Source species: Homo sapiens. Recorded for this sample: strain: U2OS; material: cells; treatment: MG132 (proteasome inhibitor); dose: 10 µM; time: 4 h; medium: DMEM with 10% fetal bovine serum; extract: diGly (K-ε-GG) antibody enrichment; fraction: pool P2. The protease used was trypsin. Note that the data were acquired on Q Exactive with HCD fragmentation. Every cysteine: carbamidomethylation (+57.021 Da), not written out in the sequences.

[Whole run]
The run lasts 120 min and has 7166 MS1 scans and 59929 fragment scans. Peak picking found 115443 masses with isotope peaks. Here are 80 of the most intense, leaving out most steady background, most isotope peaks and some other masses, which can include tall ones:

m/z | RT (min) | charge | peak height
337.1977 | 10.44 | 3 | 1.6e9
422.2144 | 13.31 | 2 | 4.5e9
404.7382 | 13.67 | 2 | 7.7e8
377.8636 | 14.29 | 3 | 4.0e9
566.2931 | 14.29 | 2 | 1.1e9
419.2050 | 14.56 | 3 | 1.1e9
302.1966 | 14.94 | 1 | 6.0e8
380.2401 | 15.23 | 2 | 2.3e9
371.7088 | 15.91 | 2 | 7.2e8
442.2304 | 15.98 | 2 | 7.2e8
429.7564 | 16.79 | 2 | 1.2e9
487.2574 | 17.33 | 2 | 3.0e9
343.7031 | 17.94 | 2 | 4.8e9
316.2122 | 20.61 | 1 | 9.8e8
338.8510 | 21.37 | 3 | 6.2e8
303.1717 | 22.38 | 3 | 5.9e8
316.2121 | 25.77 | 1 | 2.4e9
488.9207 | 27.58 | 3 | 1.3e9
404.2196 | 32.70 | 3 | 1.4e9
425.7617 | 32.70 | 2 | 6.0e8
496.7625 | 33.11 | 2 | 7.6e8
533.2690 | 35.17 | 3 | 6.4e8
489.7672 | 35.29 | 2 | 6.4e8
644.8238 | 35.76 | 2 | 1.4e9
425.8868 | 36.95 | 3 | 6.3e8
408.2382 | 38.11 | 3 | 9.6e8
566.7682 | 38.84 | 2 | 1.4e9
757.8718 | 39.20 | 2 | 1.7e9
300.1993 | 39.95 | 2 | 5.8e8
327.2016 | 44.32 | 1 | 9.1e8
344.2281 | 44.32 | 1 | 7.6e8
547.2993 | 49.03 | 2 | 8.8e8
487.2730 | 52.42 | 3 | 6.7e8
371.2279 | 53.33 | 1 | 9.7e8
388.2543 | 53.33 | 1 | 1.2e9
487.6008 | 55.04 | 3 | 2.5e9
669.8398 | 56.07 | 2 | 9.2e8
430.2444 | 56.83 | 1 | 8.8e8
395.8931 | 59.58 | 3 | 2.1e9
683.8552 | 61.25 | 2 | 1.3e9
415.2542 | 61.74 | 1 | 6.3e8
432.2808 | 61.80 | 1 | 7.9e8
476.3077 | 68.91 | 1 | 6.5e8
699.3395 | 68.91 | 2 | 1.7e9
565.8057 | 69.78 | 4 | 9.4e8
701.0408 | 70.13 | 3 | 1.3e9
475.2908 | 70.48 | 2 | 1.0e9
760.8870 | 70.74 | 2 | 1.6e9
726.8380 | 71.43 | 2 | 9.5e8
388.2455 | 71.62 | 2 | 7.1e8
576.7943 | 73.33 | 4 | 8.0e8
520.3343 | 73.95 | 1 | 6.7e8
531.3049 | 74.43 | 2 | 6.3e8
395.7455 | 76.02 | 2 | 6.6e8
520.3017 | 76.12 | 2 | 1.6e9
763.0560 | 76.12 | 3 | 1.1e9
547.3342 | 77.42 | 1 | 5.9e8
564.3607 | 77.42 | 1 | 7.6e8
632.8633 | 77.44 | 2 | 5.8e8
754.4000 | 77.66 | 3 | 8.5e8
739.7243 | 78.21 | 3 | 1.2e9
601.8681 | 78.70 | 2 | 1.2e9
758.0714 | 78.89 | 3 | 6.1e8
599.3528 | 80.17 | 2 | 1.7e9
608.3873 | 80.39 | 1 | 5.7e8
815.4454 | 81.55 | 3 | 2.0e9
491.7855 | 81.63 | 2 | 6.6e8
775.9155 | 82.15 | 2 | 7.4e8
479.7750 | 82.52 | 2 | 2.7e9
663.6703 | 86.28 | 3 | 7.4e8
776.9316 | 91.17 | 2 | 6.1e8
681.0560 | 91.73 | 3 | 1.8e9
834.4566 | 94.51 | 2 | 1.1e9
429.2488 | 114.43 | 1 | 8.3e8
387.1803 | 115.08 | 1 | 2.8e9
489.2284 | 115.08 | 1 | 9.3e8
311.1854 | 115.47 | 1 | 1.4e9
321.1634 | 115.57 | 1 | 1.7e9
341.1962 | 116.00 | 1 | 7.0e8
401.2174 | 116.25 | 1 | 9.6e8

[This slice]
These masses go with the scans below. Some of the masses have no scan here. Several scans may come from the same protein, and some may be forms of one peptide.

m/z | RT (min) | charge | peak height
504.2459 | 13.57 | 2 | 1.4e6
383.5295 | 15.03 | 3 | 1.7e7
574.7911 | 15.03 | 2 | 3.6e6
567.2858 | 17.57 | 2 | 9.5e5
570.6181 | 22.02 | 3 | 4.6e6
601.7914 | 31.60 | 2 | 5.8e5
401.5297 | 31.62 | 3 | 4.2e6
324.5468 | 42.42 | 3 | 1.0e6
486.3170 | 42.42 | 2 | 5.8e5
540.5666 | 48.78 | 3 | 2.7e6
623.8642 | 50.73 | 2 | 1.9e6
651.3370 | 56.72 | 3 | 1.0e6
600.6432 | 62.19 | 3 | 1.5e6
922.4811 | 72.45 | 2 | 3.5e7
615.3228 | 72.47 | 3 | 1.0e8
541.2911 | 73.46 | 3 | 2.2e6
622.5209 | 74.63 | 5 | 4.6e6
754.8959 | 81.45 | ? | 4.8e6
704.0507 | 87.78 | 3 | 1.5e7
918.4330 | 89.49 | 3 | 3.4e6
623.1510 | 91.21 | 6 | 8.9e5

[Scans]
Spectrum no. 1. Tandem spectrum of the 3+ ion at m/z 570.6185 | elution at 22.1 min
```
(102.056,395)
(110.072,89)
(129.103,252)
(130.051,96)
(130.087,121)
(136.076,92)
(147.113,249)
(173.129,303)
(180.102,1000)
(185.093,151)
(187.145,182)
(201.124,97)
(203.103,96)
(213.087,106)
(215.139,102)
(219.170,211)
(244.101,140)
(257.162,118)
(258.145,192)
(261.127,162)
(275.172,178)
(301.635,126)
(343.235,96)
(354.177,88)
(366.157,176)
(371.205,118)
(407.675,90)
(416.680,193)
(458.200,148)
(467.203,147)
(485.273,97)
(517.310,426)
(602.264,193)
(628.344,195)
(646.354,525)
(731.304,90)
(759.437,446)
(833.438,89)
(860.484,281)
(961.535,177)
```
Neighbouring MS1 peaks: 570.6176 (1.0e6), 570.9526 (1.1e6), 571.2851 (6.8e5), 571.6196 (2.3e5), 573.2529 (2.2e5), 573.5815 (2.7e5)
Assignment: IM[Oxidation]GGSGTETTLEK[GG]QK
Match probability: 0.99
Source protein: Leucine zipper protein 1 (LUZP1, Q86V48)
Peak annotations: imm E (102.056) | y1-18 (129.103) | y1-17 (130.087) | y1 (147.113) | internal-TT-18 (185.093) | internal-TL-28 (187.145) | internal-TT (203.103) | internal-TL (215.139) | y2-18 (257.162) | y2-17 (258.145) | b2 (261.127) | y2 (275.172) | internal-K[GG]Q (371.205) | internal-LEK[GG] (485.273) | y3 (517.310) | b7-18 (602.264) | y4-18 (628.344) | y4 (646.354) | b8-18 (731.304) | y5 (759.437) | y6 (860.484) | y7 (961.535)

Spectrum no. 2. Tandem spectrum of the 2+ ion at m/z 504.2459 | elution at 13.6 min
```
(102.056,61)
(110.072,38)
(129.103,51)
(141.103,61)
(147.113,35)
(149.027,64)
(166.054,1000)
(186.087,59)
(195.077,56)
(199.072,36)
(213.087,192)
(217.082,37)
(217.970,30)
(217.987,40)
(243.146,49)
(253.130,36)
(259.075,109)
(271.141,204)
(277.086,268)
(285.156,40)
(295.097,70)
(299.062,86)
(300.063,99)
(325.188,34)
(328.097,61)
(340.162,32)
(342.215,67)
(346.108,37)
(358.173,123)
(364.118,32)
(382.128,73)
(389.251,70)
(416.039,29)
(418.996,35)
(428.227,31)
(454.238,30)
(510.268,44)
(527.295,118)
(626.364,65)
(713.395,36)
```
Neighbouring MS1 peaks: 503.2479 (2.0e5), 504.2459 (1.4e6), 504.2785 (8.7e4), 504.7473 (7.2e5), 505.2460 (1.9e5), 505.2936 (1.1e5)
Assignment: VK[GG]GQVSEM[Oxidation]
Match probability: 0.99
Source protein: Condensin complex subunit 1 (NCAPD2, Q15021)
Peak annotations: imm E (102.056) | y1 (166.054) | internal-GQ (186.087) | internal-SE-18 (199.072) | internal-SE (217.082) | y2-18 (277.086) | internal-GQV (285.156) | y2 (295.097) | b2-17 (325.188) | b2 (342.215) | y3-18 (364.118) | y3 (382.128) | internal-K[GG]GQ (428.227) | b4-17 (510.268) | b4 (527.295) | b5 (626.364) | b6 (713.395)

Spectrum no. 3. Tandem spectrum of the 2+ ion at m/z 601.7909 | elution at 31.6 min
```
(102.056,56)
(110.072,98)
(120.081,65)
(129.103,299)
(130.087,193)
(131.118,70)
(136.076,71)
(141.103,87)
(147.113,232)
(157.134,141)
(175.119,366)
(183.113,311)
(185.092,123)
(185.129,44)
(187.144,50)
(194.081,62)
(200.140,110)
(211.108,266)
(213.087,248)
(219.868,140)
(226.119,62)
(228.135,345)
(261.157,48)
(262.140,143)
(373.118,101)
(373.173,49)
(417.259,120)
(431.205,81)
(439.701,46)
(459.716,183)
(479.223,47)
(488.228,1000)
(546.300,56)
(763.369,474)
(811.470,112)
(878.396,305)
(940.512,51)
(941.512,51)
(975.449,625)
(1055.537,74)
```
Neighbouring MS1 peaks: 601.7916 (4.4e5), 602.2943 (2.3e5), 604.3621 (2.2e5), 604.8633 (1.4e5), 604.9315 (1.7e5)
Assignment: LNPDCWK[GG]R
Match probability: 0.98
Source protein: HMG box-containing protein 1 (HBP1, O60381)
Peak annotations: y1 (175.119) | internal-PD-28 (185.092) | a2 (200.140) | b2-17 (211.108) | internal-PD (213.087) | b2 (228.135) | internal-PDC (373.118) | y2 (417.259) | y5^2+ (439.701) | y6-18^2+ (479.223) | y6^2+ (488.228) | y4 (763.369) | y5 (878.396) | y6 (975.449)

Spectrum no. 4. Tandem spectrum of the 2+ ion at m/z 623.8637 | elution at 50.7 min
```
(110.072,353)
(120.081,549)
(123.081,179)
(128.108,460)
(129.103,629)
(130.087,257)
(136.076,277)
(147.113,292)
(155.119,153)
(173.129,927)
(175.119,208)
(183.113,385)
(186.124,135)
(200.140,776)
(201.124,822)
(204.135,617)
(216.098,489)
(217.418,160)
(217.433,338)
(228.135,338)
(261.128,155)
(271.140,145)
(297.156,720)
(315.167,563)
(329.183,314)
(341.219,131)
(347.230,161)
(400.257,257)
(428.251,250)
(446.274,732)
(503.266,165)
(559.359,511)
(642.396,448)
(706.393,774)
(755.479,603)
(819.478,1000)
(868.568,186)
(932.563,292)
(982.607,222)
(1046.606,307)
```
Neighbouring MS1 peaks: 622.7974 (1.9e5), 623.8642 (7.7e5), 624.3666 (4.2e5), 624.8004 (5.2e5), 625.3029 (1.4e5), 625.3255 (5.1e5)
Assignment: VTNLLM[Oxidation]LK[GG]GK
Match probability: 0.75
Also possible: VTNILM[Oxidation]LK[GG]GK - 0.25
Leucine and isoleucine cannot be told apart here.
Source protein: Polypyrimidine tract-binding protein 1 (PTBP1, P26599) (or a close relative)
Peak annotations (first sequence): y1-18 (129.103) | y1-17 (130.087) | y1 (147.113) | a2 (173.129) | b2-18 (183.113) | y2-18 (186.124) | internal-NL-28 (200.140) | b2 (201.124) | y2 (204.135) | internal-TN (216.098) | internal-NL (228.135) | internal-LM[Oxidation] (261.128) | b3-18 (297.156) | b3 (315.167) | internal-TNL (329.183) | internal-NLL (341.219) | a4 (400.257) | b4 (428.251) | y3 (446.274) | internal-M[Oxidation]LK[GG] (503.266) | y4 (559.359) | y5-64 (642.396) | y5 (706.393) | y6-64 (755.479) | y6 (819.478) | y7-64 (868.568) | y7 (932.563) | y8-64 (982.607) | y8 (1046.606)

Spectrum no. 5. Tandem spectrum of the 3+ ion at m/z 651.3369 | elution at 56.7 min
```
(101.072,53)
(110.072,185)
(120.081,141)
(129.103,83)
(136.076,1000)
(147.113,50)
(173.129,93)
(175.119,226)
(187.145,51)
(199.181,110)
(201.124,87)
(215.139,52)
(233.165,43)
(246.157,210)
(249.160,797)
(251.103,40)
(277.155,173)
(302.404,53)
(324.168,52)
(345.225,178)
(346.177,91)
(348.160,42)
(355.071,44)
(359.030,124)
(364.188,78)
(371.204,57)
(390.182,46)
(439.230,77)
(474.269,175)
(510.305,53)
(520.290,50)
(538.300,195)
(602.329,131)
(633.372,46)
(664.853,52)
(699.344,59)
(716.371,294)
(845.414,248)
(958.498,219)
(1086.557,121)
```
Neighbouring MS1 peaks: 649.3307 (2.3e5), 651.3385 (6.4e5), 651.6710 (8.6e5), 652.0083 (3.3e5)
Assignment: LYSLM[Oxidation]K[GG]QLENQEVAR
Match probability: 0.99
Source protein: GPI alpha-1,2-mannosyltransferase 3 (PIGB, Q92521)
Peak annotations: imm Q (101.072) | imm Y (136.076) | internal-SL-28 (173.129) | y1 (175.119) | internal-SL (201.124) | y2 (246.157) | a2 (249.160) | internal-YS (251.103) | b2 (277.155) | y3 (345.225) | b3-18 (346.177) | internal-SLM[Oxidation] (348.160) | b3 (364.188) | internal-K[GG]Q (371.204) | internal-M[Oxidation]K[GG] (390.182) | y4 (474.269) | y5 (602.329) | y10^2+ (664.853) | y6-17 (699.344) | y6 (716.371) | y7 (845.414) | y8 (958.498) | y9 (1086.557)

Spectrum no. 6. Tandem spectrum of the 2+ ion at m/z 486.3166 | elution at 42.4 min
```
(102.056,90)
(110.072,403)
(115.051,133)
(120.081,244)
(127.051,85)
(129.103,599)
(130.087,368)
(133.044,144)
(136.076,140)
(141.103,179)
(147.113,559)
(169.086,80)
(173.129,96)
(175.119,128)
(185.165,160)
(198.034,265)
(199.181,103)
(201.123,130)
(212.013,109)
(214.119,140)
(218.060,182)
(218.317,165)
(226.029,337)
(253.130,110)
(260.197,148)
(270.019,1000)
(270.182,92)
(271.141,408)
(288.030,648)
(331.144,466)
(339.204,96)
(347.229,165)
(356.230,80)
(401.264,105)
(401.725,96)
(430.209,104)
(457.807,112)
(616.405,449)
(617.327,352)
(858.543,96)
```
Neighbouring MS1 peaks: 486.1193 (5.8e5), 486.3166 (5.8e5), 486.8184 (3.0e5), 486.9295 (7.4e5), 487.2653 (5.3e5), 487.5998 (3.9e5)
Assignment: LK[GG]GLVSIK
Match probability: 0.95
Source protein: Zinc-regulated GTPase metalloprotein activator 1E (ZNG1E, Q5RIA9) (or a close relative)
Peak annotations: y1-18 (129.103) | y1-17 (130.087) | y1 (147.113) | y2 (260.197) | internal-GLV (270.182) | b2-17 (339.204) | y3 (347.229) | b2 (356.230) | y6 (616.405) | y7 (858.543)

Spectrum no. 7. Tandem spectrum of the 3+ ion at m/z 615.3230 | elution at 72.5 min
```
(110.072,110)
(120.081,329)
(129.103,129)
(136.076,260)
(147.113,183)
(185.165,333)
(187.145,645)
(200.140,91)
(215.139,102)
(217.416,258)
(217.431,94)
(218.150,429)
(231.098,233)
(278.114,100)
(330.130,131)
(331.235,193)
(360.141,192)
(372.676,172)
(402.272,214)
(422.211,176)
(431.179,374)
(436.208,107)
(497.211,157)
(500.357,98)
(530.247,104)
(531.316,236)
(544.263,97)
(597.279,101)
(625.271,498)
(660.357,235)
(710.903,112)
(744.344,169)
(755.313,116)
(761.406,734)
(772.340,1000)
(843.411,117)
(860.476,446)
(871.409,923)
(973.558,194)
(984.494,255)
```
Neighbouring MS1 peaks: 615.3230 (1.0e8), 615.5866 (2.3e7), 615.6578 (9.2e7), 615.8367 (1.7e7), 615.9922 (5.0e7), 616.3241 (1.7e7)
Assignment: NSSHAGAFVIVTEEAIAK
Match probability: 0.99
Source protein: Alanine--tRNA ligase, cytoplasmic (AARS1, P49588)
Peak annotations: imm H (110.072) | imm F (120.081) | y1-18 (129.103) | y1 (147.113) | y2-18 (200.140) | y2 (218.150) | internal-TE (231.098) | internal-EEA (330.130) | y3 (331.235) | internal-TEE (360.141) | y4 (402.272) | internal-TEEA (431.179) | b9^2+ (436.208) | b5 (497.211) | y5 (531.316) | a7 (597.279) | b7 (625.271) | y6 (660.357) | a8 (744.344) | b8-17 (755.313) | y7 (761.406) | b8 (772.340) | a9 (843.411) | y8 (860.476) | b9 (871.409) | y9 (973.558) | b10 (984.494)

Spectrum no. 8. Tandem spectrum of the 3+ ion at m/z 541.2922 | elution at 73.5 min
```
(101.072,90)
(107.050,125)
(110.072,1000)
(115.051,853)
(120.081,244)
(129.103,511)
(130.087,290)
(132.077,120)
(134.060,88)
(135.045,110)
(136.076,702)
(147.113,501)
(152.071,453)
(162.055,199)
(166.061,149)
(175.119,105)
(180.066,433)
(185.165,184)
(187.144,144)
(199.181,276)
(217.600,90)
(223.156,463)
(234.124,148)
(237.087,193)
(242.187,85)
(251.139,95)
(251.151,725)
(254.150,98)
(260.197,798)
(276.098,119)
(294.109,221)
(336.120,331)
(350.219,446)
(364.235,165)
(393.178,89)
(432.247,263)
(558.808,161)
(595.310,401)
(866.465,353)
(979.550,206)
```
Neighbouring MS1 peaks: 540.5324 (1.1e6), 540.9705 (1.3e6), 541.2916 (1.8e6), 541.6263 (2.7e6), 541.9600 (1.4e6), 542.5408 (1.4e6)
Assignment: unassigned

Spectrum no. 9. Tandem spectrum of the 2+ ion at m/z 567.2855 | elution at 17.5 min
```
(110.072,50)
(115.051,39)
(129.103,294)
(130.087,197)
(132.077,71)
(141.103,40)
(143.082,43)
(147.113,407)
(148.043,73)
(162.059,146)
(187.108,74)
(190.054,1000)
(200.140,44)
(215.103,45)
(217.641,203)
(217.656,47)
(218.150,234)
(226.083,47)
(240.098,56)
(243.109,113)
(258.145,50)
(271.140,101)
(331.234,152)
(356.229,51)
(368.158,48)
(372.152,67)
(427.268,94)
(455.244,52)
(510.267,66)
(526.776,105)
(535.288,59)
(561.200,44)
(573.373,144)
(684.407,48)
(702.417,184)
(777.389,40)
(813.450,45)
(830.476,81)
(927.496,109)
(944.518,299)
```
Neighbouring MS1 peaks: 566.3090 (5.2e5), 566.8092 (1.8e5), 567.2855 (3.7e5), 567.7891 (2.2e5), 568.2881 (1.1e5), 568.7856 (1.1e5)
Assignment: [Acetyl]-M[Oxidation]NQEK[GG]LAK
Match probability: 0.99
Source protein: Transcription factor BTF3 (BTF3, P20290) (or a close relative)
Peak annotations: y1-18 (129.103) | y1-17 (130.087) | y1 (147.113) | a1 (162.059) | b1 (190.054) | y2-18 (200.140) | y2 (218.150) | b2-64 (240.098) | internal-NQ (243.109) | y3 (331.234) | internal-K[GG]L (356.229) | b3-64 (368.158) | internal-NQE (372.152) | internal-K[GG]LA (427.268) | parent-64^2+ (535.288) | b4 (561.200) | y4 (573.373) | y5-18 (684.407) | y5 (702.417) | y6-17 (813.450) | y6 (830.476) | y7-17 (927.496) | y7 (944.518)

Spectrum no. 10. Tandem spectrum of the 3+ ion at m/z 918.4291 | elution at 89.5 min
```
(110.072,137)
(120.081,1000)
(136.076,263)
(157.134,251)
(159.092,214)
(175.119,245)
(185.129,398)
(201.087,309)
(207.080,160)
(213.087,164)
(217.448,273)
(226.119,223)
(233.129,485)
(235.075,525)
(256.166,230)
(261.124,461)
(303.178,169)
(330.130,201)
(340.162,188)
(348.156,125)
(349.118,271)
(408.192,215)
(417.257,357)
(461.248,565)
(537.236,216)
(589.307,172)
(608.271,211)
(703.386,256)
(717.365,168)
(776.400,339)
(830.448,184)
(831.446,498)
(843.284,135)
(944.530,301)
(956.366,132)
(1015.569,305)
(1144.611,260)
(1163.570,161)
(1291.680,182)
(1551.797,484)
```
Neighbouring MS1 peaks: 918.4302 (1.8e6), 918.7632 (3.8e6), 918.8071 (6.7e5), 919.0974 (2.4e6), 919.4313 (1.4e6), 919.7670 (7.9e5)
Assignment: M[Oxidation]SNYDTDLFVPYFEAIQK[GG]GTGAR
Match probability: 0.90
Source protein: Alanine--tRNA ligase, cytoplasmic (AARS1, P49588)
Peak annotations: imm F (120.081) | imm Y (136.076) | internal-AI-28 (157.134) | y1 (175.119) | internal-AI (185.129) | internal-EA (201.087) | a2 (207.080) | internal-PY-28 (233.129) | b2 (235.075) | internal-PY (261.124) | y3 (303.178) | internal-FEA (348.156) | b3 (349.118) | internal-PYF (408.192) | y5 (461.248) | internal-PYFE (537.236) | internal-PYFEA (608.271) | y6 (703.386) | y13^2+ (776.400) | y7 (831.446) | b7 (843.284) | y8 (944.530) | b8 (956.366) | y9 (1015.569) | y10 (1144.611) | y11 (1291.680) | y13 (1551.797)

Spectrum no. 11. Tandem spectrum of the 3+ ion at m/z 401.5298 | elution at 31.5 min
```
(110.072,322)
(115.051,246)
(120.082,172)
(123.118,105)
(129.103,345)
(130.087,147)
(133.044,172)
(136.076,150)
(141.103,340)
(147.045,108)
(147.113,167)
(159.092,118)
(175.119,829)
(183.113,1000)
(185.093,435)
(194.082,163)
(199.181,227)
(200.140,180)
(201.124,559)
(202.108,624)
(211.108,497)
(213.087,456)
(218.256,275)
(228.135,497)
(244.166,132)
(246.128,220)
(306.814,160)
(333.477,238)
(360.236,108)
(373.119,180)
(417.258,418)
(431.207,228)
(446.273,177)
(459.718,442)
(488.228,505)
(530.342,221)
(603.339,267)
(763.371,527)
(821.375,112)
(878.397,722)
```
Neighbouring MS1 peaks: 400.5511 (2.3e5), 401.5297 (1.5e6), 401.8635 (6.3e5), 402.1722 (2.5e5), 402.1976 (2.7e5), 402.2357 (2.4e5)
Same neutral mass as scan 3, at another charge and at about the same time. The peaks in common include scan 3's b2, y1, y2, y4, y5 and y6^2+.
Assignment: LNPDCWK[GG]R
Match probability: 0.99
Source protein: HMG box-containing protein 1 (HBP1, O60381)
Peak annotations: imm C(cam) (133.044) | imm W (159.092) | y1 (175.119) | a2 (200.140) | b2-17 (211.108) | b2 (228.135) | internal-PDC (373.119) | y2 (417.258) | y6^2+ (488.228) | y3 (603.339) | y4 (763.371) | y5 (878.397)

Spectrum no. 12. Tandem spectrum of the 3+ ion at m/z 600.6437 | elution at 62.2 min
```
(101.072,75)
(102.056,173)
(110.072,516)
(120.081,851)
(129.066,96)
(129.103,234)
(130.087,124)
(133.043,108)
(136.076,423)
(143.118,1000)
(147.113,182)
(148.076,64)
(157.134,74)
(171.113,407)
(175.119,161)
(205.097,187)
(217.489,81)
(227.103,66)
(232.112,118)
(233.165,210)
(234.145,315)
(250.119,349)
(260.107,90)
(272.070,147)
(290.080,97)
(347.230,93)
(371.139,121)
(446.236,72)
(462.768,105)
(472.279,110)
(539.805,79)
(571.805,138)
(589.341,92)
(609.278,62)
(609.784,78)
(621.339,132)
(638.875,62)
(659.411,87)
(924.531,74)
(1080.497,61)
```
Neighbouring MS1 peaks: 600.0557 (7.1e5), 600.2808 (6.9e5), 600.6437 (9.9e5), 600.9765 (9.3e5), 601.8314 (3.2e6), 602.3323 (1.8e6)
Assignment: GLECVVAM[Oxidation]HQAQLISK
Match probability: 0.99
Source protein: Eukaryotic translation initiation factor 5 (EIF5, P55010)
Peak annotations: imm Q (101.072) | imm E (102.056) | imm H (110.072) | y1-18 (129.103) | y1-17 (130.087) | imm C(cam) (133.043) | a2 (143.118) | y1 (147.113) | b2 (171.113) | internal-CV-28 (232.112) | y2 (234.145) | internal-CV (260.107) | internal-EC-18 (272.070) | internal-EC (290.080) | y3 (347.230) | y8^2+ (462.768) | y10-64^2+ (539.805) | y10^2+ (571.805) | y11-64^2+ (589.341) | y11^2+ (621.339) | y6 (659.411) | y8 (924.531)

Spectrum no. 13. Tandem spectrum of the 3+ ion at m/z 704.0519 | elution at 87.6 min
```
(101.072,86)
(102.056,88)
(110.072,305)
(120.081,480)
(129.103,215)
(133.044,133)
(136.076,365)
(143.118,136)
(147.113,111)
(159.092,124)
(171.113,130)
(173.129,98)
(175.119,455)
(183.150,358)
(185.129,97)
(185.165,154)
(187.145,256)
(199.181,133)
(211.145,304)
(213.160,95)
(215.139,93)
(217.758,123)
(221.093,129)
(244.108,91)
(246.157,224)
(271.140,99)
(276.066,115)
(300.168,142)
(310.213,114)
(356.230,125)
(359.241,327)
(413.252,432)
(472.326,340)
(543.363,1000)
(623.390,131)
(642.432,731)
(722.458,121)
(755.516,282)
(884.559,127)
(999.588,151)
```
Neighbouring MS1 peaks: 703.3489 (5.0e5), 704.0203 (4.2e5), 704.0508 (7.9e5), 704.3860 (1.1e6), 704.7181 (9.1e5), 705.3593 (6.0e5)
Assignment: GK[GG]LPIVNDCDELVAIIAR
Match probability: 0.99
Source protein: Inosine-5'-monophosphate dehydrogenase 1 (IMPDH1, P20839)
Peak annotations: imm E (102.056) | imm C(cam) (133.044) | internal-VA-28 (143.118) | internal-VA (171.113) | y1 (175.119) | internal-LP-28 (183.150) | internal-AI (185.129) | internal-IV-28 (185.165) | internal-LP (211.145) | internal-IV (213.160) | y2 (246.157) | internal-DC (276.066) | b2 (300.168) | internal-PIV (310.213) | internal-K[GG]L (356.230) | y3 (359.241) | b3 (413.252) | y4 (472.326) | y5 (543.363) | b5 (623.390) | y6 (642.432) | b6 (722.458) | y7 (755.516) | y8 (884.559) | y9 (999.588)

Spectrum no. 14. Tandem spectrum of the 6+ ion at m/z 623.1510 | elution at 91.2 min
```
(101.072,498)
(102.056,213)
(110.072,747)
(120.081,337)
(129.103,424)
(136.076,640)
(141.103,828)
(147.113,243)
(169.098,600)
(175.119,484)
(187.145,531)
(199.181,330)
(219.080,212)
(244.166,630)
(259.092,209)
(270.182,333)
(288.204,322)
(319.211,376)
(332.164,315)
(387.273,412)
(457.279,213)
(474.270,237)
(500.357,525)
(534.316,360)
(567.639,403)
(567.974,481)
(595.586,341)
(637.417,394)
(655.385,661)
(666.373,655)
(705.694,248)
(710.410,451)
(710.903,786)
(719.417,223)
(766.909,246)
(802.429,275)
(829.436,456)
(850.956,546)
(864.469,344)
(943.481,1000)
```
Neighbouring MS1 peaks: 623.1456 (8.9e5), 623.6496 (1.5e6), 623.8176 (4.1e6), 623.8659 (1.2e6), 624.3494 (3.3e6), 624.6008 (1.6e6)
Assignment: none found

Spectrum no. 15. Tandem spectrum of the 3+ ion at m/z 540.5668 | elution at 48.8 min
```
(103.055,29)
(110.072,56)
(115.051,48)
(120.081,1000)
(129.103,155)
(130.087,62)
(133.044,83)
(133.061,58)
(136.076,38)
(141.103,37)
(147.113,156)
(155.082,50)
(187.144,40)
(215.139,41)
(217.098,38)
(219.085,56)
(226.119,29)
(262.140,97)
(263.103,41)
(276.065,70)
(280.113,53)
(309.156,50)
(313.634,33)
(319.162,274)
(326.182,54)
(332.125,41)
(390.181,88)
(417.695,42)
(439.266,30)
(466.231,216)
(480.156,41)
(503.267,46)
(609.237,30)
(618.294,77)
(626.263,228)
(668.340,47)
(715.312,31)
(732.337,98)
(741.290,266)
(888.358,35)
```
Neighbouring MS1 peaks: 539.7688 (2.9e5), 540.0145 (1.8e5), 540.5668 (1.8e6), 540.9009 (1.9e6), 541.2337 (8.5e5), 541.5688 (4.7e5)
Assignment: K[GG]M[Oxidation]LDNFDCFGDK
Match probability: 0.99
Source protein: Condensin complex subunit 1 (NCAPD2, Q15021)
Peak annotations: imm F (120.081) | y1-18 (129.103) | y1-17 (130.087) | imm C(cam) (133.044) | y1 (147.113) | y2 (262.140) | internal-FD (263.103) | internal-DC (276.065) | y5^2+ (313.634) | y3 (319.162) | b2-64 (326.182) | b2 (390.181) | b3-64 (439.266) | y4 (466.231) | internal-DCFG (480.156) | b3 (503.267) | y5-17 (609.237) | b4 (618.294) | y5 (626.263) | b5-64 (668.340) | b5-17 (715.312) | b5 (732.337) | y6 (741.290) | y7 (888.358)

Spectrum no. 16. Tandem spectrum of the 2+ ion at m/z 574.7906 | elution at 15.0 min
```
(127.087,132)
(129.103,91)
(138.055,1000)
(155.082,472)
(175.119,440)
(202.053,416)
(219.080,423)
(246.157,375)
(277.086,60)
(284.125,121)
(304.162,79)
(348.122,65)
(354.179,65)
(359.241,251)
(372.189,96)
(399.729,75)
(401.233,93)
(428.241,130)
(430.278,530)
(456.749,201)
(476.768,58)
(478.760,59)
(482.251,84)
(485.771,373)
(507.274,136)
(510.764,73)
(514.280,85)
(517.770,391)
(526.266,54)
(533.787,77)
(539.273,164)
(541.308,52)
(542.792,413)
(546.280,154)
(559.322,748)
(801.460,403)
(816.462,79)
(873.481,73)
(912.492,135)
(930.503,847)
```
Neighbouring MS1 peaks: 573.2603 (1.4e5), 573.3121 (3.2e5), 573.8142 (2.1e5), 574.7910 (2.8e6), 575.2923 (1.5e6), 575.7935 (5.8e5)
Assignment: AM[Oxidation]EK[GG]EALAR
Match probability: 0.99
Source protein: Paraneoplastic antigen-like protein 6A (PNMA6A, P0CW24)
Peak annotations: b2-64 (155.082) | y1 (175.119) | b2 (219.080) | y2 (246.157) | internal-M[Oxidation]E (277.086) | b3-64 (284.125) | b3 (348.122) | internal-EK[GG]-18 (354.179) | y3 (359.241) | internal-EK[GG] (372.189) | y6^2+ (401.233) | y4 (430.278) | y7-18^2+ (456.749) | y8-64^2+ (507.274) | b4-64 (526.266) | y8^2+ (539.273) | y5-18 (541.308) | parent-64^2+ (542.792) | y5 (559.322) | y6 (801.460) | y7-18 (912.492) | y7 (930.503)

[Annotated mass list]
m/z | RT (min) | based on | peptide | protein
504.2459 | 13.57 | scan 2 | VK[GG]GQVSEM[Oxidation] | NCAPD2
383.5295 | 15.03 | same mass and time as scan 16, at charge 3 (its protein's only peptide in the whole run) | AM[Oxidation]EK[GG]EALAR | PNMA6A (rests on one peptide)
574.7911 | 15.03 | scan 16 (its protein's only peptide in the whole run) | AM[Oxidation]EK[GG]EALAR | PNMA6A (rests on one peptide)
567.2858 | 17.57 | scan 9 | [Acetyl]-M[Oxidation]NQEK[GG]LAK | BTF3 (or a close relative)
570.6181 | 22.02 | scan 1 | IM[Oxidation]GGSGTETTLEK[GG]QK | LUZP1
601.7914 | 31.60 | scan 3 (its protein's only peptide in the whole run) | LNPDCWK[GG]R | HBP1 (rests on one peptide)
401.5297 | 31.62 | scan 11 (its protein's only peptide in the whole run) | LNPDCWK[GG]R | HBP1 (rests on one peptide)
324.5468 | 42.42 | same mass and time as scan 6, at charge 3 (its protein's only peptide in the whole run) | LK[GG]GLVSIK | ZNG1E (or a close relative) (rests on one peptide)
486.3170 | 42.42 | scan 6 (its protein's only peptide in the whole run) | LK[GG]GLVSIK | ZNG1E (or a close relative) (rests on one peptide)
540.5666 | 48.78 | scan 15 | K[GG]M[Oxidation]LDNFDCFGDK | NCAPD2
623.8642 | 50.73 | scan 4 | VTNLLM[Oxidation]LK[GG]GK (I or L uncertain) | PTBP1 (or a close relative)
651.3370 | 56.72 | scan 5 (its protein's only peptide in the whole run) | LYSLM[Oxidation]K[GG]QLENQEVAR | PIGB (rests on one peptide)
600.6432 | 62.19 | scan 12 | GLECVVAM[Oxidation]HQAQLISK | EIF5
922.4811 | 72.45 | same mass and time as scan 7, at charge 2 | NSSHAGAFVIVTEEAIAK | AARS1
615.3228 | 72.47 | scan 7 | NSSHAGAFVIVTEEAIAK | AARS1
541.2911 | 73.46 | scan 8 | unknown | -
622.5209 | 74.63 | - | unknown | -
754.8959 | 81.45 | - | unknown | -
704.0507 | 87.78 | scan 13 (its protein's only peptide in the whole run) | GK[GG]LPIVNDCDELVAIIAR | IMPDH1 (rests on one peptide)
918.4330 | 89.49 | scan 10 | M[Oxidation]SNYDTDLFVPYFEAIQK[GG]GTGAR | AARS1
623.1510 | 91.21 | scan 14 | unknown | -

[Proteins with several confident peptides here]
- Scans 2 and 15: 2 peptides of Condensin complex subunit 1 (NCAPD2, Q15021). These scans cover residues 1127-1134 and 1242-1253 of its 1401 residues.
- Scans 7 and 10: 2 peptides of Alanine--tRNA ligase, cytoplasmic (AARS1, P49588). These scans cover residues 255-277 and 730-747 of its 968 residues.